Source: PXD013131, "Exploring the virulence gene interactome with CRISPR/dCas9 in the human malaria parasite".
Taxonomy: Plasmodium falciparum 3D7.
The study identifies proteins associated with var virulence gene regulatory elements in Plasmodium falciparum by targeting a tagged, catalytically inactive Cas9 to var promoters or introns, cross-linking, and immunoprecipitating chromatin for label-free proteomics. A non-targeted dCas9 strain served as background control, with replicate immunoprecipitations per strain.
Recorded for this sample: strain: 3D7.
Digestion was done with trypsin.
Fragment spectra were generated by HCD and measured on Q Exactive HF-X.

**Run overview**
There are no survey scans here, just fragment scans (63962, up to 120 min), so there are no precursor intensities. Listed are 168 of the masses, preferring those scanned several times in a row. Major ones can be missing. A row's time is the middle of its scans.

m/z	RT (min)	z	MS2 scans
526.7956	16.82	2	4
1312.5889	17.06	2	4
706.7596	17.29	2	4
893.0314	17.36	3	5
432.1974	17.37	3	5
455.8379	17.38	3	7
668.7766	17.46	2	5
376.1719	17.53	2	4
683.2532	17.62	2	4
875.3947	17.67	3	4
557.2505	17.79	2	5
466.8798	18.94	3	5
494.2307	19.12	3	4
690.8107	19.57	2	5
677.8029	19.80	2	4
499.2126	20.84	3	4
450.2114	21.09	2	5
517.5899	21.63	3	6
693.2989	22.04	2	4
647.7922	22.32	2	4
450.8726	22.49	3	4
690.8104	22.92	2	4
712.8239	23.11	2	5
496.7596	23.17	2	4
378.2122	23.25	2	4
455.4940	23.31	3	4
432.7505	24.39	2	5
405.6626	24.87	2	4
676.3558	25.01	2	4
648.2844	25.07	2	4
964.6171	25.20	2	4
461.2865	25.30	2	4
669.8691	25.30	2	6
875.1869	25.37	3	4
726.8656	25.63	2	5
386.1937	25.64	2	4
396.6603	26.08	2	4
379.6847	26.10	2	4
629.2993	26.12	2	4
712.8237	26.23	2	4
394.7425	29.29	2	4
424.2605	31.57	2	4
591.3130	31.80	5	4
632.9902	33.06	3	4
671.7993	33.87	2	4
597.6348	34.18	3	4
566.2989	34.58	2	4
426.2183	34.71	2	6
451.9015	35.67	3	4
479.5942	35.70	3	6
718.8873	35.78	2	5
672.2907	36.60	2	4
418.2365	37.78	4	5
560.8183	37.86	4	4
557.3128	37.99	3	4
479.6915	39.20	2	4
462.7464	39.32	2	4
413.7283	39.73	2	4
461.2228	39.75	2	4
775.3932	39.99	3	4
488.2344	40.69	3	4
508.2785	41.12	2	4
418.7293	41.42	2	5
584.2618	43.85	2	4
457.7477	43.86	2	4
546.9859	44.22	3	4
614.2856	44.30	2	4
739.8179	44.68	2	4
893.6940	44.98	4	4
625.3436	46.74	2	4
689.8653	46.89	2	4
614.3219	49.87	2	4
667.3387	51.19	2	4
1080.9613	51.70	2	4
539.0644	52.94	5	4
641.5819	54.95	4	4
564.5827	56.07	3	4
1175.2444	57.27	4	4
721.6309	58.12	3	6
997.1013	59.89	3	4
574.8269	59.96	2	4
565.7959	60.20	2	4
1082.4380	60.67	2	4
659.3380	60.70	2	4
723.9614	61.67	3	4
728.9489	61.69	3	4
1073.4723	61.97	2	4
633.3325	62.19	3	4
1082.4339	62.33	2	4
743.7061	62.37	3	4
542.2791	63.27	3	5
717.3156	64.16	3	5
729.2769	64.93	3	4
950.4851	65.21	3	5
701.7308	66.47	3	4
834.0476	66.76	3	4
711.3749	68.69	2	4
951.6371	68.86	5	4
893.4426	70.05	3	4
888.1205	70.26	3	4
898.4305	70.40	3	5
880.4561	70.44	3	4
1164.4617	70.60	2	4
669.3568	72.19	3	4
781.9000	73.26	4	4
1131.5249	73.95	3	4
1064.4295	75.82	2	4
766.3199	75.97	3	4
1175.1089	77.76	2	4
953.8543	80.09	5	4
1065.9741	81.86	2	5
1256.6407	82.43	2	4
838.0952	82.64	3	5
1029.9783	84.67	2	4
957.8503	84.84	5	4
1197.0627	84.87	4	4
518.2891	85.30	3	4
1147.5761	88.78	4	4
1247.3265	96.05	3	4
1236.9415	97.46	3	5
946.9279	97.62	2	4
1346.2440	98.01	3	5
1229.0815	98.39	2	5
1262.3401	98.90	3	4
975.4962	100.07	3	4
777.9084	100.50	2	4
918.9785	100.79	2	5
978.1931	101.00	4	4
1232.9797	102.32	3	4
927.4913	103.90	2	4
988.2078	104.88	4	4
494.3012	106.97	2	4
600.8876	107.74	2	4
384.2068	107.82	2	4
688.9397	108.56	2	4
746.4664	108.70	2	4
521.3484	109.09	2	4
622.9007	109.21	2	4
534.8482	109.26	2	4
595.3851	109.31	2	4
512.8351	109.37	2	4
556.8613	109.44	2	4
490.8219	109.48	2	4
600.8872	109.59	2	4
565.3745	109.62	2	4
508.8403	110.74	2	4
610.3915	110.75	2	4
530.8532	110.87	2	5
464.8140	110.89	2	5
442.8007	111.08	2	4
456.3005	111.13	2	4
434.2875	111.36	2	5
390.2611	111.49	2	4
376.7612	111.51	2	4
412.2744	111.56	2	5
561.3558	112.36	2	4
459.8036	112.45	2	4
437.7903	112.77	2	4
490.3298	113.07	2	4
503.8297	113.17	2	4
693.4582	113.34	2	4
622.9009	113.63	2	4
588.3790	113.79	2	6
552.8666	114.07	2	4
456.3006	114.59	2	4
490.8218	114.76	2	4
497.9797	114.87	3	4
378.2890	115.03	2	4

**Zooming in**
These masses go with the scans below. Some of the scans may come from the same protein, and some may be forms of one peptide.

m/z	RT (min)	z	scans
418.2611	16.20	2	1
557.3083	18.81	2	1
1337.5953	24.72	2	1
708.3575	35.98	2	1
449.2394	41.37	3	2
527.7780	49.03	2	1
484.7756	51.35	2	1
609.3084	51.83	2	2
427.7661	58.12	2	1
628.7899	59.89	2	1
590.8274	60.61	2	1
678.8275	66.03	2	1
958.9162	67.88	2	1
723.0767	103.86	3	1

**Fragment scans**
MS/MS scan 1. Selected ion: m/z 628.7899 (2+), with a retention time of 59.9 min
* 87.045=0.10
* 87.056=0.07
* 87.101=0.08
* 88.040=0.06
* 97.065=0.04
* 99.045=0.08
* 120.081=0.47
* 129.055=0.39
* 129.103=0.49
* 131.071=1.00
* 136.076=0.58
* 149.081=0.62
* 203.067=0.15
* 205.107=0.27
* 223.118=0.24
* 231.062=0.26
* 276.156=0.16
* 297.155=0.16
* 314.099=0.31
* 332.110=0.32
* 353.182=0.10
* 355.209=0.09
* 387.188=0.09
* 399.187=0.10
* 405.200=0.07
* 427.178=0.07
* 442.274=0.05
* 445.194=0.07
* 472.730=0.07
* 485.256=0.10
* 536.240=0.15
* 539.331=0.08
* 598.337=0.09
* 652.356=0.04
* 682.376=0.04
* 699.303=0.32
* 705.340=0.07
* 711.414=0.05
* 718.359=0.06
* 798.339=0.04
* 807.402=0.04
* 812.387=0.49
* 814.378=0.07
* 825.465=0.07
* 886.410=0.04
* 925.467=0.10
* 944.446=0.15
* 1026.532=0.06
Labelled peaks:
276.156 y2
405.200 y3
536.240 y4
699.303 y5
812.387 y6
925.467 y7
231.062 b2
332.110 b3
445.194 b4
129.103 y1-H2O
387.188 y3-H2O
314.099 b3-H2O
88.040 a1
203.067 a2
136.076 imm Y
Top hit: DDTILYMEEK (very high, 99%)
Likely co-fragmented peptide: THFVLLNIPEYAEHAK, charge 3, m/z 628.00; its peaks: y3 355.209, b5 598.337, b7 825.465, y8 944.446

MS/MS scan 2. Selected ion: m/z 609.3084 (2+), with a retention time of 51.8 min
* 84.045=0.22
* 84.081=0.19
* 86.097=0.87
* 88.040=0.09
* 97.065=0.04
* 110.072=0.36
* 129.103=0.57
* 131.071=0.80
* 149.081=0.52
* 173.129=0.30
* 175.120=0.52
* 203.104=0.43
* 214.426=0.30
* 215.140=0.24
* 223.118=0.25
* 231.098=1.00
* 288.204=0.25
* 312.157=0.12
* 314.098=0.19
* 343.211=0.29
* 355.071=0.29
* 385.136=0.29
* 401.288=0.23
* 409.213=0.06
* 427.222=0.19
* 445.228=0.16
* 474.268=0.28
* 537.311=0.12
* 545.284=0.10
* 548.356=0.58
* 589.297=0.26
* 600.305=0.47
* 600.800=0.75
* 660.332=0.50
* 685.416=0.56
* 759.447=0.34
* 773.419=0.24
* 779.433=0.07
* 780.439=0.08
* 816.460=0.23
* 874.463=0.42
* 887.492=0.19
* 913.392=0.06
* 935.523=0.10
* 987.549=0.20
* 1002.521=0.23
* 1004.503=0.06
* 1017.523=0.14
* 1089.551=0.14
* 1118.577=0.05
Labelled peaks:
175.120 y1
288.204 y2
401.288 y3
548.356 y4
685.416 y5
343.211 y5++
816.460 y6
887.492 y7
1002.521 y8
1089.551 y9
545.284 y9++
314.098 b3-NH3
385.136 b4-NH3
913.392 b8-NH3
600.305 precursor-H2O++
600.800 precursor-NH3++
84.045 imm Q-NH3
86.097 imm L/I
88.040 imm D
110.072 imm H
Top hit: QSDAMHFLLR (very high, 99%)

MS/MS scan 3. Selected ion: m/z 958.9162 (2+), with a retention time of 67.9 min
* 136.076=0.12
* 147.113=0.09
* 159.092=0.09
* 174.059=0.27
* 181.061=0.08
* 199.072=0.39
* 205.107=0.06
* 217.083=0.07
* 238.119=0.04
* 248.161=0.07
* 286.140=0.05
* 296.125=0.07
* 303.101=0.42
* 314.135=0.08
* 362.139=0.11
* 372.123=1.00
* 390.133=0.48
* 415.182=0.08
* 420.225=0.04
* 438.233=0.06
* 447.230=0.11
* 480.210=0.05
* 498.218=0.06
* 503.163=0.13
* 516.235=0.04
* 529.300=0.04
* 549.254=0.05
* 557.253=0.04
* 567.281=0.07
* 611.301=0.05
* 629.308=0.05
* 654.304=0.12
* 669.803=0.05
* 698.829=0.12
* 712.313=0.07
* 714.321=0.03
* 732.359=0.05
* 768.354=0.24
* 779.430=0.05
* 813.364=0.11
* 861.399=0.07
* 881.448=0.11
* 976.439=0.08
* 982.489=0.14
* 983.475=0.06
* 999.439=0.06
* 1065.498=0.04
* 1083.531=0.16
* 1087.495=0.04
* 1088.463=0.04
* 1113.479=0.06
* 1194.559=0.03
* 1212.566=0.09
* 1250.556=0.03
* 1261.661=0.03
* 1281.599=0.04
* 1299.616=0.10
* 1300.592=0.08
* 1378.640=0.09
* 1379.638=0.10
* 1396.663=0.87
Labelled peaks:
147.113 y1
438.233 y3
567.281 y4
654.304 y5
768.354 y6
881.448 y7
982.489 y8
1083.531 y9
1212.566 y10
1299.616 y11
1396.663 y12
698.829 y12++
174.059 b1
303.101 b2
390.133 b3
420.225 y3-H2O
1194.559 y10-H2O
1281.599 y11-H2O
1378.640 y12-H2O
1379.638 y12-NH3
372.123 b3-H2O
503.163 b4-H2O
362.139 a3
199.072 int(ES-H2O)
217.083 int(ES)
296.125 int(PSE-H2O)
314.135 int(PSE)
415.182 int(PSET)
516.235 int(PSETT)
136.076 imm Y
Top hit: (ac)-MESMPSETTINSEQYK (very high, 99%)

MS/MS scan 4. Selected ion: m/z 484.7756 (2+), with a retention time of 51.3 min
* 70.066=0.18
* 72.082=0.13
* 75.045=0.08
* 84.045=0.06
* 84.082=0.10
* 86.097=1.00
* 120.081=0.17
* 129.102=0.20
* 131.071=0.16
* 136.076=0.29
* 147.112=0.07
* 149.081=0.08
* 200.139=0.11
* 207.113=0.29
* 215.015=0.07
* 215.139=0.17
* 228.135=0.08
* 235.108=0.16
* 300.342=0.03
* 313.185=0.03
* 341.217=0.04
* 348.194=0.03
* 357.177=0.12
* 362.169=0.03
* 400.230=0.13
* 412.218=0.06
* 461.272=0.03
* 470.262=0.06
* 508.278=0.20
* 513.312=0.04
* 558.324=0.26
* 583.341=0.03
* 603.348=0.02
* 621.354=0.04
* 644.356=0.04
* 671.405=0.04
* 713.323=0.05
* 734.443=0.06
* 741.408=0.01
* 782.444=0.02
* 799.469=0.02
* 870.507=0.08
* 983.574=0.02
Labelled peaks:
147.112 y1
508.278 y4
621.354 y5
734.443 y6
235.108 b2
348.194 b3
461.272 b4
558.324 b5
129.102 y1-H2O
603.348 y5-H2O
207.113 a2
362.169 int(PYT)
70.066 imm P
84.082 imm K-NH3
86.097 imm L/I
136.076 imm Y
Top hit: AYLLPYTK (very high, 99%)

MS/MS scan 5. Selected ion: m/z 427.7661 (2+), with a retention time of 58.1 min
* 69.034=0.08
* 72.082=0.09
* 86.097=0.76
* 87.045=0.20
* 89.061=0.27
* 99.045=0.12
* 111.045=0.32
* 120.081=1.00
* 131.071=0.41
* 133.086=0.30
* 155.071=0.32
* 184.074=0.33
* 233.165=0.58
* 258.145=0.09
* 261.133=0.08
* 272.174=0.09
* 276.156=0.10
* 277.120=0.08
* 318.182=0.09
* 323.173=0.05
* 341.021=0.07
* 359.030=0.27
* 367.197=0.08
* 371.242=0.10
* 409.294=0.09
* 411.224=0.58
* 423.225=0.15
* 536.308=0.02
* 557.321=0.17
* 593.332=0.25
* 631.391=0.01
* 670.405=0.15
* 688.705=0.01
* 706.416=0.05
Labelled peaks:
272.174 y2
371.242 y3
557.321 y4
670.405 y5
72.082 imm V
86.097 imm L/I
Top hit: AILWVPR (very high, 98%)
Likely co-fragmented peptide: FIGIFEK, charge 2, m/z 427.25; its peaks: y2 276.156, b3 318.182, y3 423.225, y4 536.308, y5 593.332, y6 706.416

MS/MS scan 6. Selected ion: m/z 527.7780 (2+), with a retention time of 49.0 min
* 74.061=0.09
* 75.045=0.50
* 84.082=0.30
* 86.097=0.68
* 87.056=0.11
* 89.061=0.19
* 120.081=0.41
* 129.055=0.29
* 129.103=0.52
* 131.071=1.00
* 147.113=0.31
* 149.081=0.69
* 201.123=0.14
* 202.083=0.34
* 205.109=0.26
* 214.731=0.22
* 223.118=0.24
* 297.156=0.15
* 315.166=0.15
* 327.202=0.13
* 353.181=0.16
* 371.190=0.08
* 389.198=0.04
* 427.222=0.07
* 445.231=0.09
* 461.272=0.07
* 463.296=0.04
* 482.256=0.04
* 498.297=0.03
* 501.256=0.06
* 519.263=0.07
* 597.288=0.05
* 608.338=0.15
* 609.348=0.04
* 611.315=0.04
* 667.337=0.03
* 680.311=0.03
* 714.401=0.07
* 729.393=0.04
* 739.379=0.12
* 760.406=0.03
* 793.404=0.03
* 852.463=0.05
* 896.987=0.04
Labelled peaks:
147.113 y1
461.272 y4
608.338 y5
739.379 y6
852.463 y7
202.083 b2
315.166 b3
680.311 b6
129.103 y1-H2O
297.156 b3-H2O
84.082 imm K-NH3
86.097 imm L/I
87.056 imm N
120.081 imm F
Top hit: SNLMFSNIK selected as M+1 (high, 90%)

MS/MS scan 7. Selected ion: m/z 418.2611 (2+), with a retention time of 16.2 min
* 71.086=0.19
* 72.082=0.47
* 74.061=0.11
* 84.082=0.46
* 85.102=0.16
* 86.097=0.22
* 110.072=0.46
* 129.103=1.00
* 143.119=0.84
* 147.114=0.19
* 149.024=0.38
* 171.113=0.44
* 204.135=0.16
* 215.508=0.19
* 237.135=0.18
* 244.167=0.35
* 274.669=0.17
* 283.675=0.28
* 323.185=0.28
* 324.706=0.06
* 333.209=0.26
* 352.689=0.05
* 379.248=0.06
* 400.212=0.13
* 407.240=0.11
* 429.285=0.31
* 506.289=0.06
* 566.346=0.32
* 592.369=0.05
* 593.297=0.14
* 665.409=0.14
Labelled peaks:
147.114 y1
244.167 y2
429.285 y4
566.346 y5
283.675 y5++
665.409 y6
333.209 y6++
171.113 b2
407.240 b4
129.103 y1-H2O
143.119 a2
379.248 a4
237.135 int(VH)
323.185 int(HGK)
72.082 imm V
84.082 imm K-NH3
86.097 imm L/I
110.072 imm H
Top hit: GIVHGKPK (very high, 99%)

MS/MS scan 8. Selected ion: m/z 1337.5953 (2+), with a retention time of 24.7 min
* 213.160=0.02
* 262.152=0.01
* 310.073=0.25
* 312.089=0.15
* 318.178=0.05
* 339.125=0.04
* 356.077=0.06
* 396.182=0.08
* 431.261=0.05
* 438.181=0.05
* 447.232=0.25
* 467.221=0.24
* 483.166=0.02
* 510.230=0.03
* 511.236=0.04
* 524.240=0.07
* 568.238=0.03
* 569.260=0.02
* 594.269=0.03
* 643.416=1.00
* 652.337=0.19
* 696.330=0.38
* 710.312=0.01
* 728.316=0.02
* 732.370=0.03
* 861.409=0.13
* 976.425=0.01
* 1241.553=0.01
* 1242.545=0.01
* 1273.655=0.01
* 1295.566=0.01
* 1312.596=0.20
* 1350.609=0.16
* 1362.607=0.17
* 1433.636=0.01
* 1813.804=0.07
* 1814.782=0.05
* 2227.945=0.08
Labelled peaks: none
Top hit: no reliable match

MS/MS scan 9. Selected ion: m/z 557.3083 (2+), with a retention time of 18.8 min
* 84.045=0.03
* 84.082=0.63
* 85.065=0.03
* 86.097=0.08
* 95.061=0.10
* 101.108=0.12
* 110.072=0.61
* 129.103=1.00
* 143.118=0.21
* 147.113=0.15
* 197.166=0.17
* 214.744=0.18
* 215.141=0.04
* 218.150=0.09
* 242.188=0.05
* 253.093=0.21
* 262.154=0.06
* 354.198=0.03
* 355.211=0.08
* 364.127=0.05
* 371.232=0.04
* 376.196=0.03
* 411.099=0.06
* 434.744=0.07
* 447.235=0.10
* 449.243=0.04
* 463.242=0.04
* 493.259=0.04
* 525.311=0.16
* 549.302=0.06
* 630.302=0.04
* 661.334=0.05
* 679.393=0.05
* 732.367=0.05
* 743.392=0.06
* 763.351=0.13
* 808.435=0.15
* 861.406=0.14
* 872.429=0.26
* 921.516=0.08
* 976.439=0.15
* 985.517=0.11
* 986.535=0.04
Labelled peaks:
147.113 y1
218.150 y2
355.211 y3
630.302 y5
743.392 y6
872.429 y7
985.517 y8
493.259 y8++
242.188 b2
371.232 b3
129.103 y1-H2O
679.393 y6-CH4SO
808.435 y7-CH4SO
921.516 y8-CH4SO
354.198 b3-NH3
101.108 a1
525.311 precursor-CH4SO++
84.045 imm E-H2O
84.082 imm K-NH3
86.097 imm L/I
110.072 imm H
Top hit: KIELM(ox)QHAK (very high, 99%)

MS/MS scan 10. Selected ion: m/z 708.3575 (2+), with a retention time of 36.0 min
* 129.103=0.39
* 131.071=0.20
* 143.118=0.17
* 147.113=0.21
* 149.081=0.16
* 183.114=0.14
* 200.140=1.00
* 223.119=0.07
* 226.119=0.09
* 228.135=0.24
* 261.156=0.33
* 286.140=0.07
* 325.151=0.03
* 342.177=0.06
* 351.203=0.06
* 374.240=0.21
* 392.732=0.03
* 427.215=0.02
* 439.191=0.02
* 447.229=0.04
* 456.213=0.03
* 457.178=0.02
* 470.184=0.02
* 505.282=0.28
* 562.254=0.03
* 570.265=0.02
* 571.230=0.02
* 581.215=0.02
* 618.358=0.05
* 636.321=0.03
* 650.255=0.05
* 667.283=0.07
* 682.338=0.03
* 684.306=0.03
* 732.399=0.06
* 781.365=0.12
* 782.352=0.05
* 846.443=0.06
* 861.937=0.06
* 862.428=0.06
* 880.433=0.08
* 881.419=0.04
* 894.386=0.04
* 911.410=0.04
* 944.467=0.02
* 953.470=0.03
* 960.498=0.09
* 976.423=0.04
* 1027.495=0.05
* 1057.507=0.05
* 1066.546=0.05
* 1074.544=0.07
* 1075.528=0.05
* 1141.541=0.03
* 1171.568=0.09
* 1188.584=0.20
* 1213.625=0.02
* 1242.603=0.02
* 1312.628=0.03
Labelled peaks:
147.113 y1
261.156 y2
374.240 y3
505.282 y4
618.358 y5
732.399 y6
846.443 y7
960.498 y8
1074.544 y9
1188.584 y10
228.135 b2
342.177 b3
570.265 b5
684.306 b6
129.103 y1-H2O
1057.507 y9-NH3
1171.568 y10-NH3
325.151 b3-NH3
439.191 b4-NH3
667.283 b6-NH3
200.140 a2
457.178 int(NNNN)
Top hit: NINNNNNIMLNK (very high, 99%)

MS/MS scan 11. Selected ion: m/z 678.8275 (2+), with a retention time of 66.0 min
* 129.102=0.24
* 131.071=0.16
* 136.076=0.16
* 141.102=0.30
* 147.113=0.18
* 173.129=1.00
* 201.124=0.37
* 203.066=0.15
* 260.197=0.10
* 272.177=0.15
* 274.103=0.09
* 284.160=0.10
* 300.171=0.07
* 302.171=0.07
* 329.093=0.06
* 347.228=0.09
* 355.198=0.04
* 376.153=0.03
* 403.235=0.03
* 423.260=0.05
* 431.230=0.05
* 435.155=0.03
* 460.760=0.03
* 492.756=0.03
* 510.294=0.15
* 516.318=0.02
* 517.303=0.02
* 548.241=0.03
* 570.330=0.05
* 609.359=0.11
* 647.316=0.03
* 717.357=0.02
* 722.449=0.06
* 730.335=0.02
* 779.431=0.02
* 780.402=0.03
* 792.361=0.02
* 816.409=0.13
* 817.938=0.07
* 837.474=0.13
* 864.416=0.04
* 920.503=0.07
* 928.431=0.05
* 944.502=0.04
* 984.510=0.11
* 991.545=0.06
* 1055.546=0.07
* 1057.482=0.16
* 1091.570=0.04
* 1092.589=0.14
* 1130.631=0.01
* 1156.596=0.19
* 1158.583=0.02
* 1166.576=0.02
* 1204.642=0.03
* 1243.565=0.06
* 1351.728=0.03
Labelled peaks:
147.113 y1
260.197 y2
423.260 y3
570.330 y4
1057.482 y8
1243.565 y9
300.171 b2
129.102 y1-H2O
272.177 a2
136.076 imm Y
Top hit: IWEDNEFYLK (very high, 99%)
Likely co-fragmented peptide: TVTAM(ox)DIVYSLK, charge 2, m/z 678.86; its peaks: b2 201.124, b3 302.171, y3 347.228, y4 510.294, y5 609.359, y6 722.449, y7 837.474, y8 984.510, y9 1055.546, y10 1156.596

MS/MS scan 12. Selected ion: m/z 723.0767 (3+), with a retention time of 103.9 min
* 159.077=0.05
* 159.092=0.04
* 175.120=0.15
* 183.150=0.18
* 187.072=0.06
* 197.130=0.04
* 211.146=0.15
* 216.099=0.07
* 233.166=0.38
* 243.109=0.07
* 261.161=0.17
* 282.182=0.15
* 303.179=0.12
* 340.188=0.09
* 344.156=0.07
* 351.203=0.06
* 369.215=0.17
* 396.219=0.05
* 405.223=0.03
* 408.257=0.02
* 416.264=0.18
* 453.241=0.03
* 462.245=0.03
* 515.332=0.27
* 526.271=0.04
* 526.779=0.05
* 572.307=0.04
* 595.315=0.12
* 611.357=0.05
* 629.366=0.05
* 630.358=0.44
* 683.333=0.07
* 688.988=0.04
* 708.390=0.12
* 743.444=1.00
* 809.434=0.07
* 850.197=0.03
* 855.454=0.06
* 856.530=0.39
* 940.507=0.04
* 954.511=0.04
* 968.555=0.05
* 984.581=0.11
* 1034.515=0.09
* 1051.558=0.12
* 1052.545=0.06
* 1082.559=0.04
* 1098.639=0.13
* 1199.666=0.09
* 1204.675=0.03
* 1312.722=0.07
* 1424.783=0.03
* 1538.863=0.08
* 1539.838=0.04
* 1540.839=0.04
Labelled peaks:
175.120 y1
303.179 y2
416.264 y3
515.332 y4
630.358 y5
743.444 y6
856.530 y7
984.581 y8
1098.639 y9
1199.666 y10
1538.863 y13
261.161 b2
629.366 b6
855.454 b8
968.555 b9
1424.783 b13
611.357 b6-H2O
233.166 a2
159.077 int(AS)
183.150 int(PL-CO)
211.146 int(PL)
216.099 int(TN)
243.109 int(NQ)
282.182 int(PLA)
340.188 int(PEL)
344.156 int(TNQ)
369.215 int(PLAS)
595.315 int(PLASPE)
Top hit: IFPLASPELTNQILDVIQR (very high, 99%)

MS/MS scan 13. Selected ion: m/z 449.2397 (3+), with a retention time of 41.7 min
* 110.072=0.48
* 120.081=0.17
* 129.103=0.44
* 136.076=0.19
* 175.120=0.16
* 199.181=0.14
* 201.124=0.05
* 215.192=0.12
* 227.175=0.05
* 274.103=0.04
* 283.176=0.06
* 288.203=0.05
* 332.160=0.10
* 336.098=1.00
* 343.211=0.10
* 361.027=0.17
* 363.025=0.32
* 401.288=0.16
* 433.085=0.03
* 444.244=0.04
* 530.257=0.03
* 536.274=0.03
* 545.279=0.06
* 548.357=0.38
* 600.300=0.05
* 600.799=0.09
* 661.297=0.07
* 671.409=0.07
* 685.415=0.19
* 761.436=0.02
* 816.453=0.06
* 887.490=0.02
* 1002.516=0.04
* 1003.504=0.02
Against scan 2, the neutral mass is about 128.10 Da heavier. Recurring here: that scan's y3, y4, y5, y5++, y6, y7, y8 and y9++.
Labelled peaks:
175.120 y1
288.203 y2
401.288 y3
548.357 y4
685.415 y5
343.211 y5++
816.453 y6
887.490 y7
444.244 y7++
1002.516 y8
545.279 y9++
530.257 b5
661.297 b6
536.274 y9-H2O++
600.300 y10-H2O++
600.799 y10-NH3++
199.181 int(LL-CO)
227.175 int(LL)
274.103 int(SDA)
110.072 imm H
120.081 imm F
Top hit: KQSDAMHFLLR (very high, 99%)

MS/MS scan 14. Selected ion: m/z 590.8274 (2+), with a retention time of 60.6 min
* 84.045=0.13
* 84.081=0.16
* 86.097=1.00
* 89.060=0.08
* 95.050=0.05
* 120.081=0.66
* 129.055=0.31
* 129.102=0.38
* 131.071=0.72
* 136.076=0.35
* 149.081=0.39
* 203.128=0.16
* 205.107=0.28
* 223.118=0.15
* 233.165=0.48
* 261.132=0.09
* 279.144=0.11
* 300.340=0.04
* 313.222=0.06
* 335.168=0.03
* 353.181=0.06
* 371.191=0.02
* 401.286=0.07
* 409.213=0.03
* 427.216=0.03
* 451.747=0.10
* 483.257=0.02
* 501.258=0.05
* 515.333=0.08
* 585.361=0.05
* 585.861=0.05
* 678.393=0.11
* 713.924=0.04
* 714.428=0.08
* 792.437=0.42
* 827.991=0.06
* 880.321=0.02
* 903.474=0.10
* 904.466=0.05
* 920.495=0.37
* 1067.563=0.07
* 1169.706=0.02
Labelled peaks:
401.286 y3
515.333 y4
678.393 y5
792.437 y6
920.495 y7
1067.563 y8
903.474 y7-NH3
233.165 a2
84.045 imm Q-NH3
86.097 imm L/I
120.081 imm F
136.076 imm Y
Top hit: LFQNYNLLR (very high, 99%)

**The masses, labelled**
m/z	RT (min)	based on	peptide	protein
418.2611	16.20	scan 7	GIVHGKPK	Ribosomal protein L15 (C0H4A6)
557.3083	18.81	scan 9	KIELM(ox)QHAK	RPL37A
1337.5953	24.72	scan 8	unknown	-
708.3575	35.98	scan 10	NINNNNNIMLNK	Rhoptry protein (Q8I5C6)
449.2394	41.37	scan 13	KQSDAMHFLLR	Ribosomal protein L15 (C0H4A6)
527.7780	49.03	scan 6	SNLMFSNIK selected as M+1	Uncharacterized protein (A0A5K1K826)
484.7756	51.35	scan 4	AYLLPYTK	ATP-dependent RNA helicase DDX60, putative (Q8I3B4)
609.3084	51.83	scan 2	QSDAMHFLLR	Ribosomal protein L15 (C0H4A6)
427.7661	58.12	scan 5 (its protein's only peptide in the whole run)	AILWVPR	G-protein associated signal transduction protein, putative (C6KSS2) (rests on one peptide)
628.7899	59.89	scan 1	DDTILYMEEK	Rhoptry protein (Q8I5C6)
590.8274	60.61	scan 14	LFQNYNLLR	ATP-dependent RNA helicase DDX60, putative (Q8I3B4)
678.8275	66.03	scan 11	IWEDNEFYLK	Uncharacterized protein (A0A5K1K826)
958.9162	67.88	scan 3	(ac)-MESMPSETTINSEQYK	Dynamin N-terminal domain-containing protein (Q8IB44)
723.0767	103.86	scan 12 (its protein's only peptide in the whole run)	IFPLASPELTNQILDVIQR	H/ACA ribonucleoprotein complex subunit 2 (Q8IIC4) (rests on one peptide)

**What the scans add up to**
- Scans 1 and 10: 2 peptides of Rhoptry protein (PF3D7_1229300, Q8I5C6). These scans cover residues 645-654 and 866-877 of its 990 residues.
- Scans 2, 7 and 13: 3 peptides of Ribosomal protein L15 (PF3D7_0415900, C0H4A6). These scans cover residues 14-24 and 78-85 of its 205 residues.
- Scans 4 and 14: 2 peptides of ATP-dependent RNA helicase DDX60, putative (PF3D7_0903400, Q8I3B4). These scans cover residues 168-176 and 2346-2353 of its 2536 residues.
- Scans 6 and 11: 2 peptides of Uncharacterized protein (PF3D7_1319400, A0A5K1K826). These scans cover residues 265-273 and 750-759 of its 1070 residues.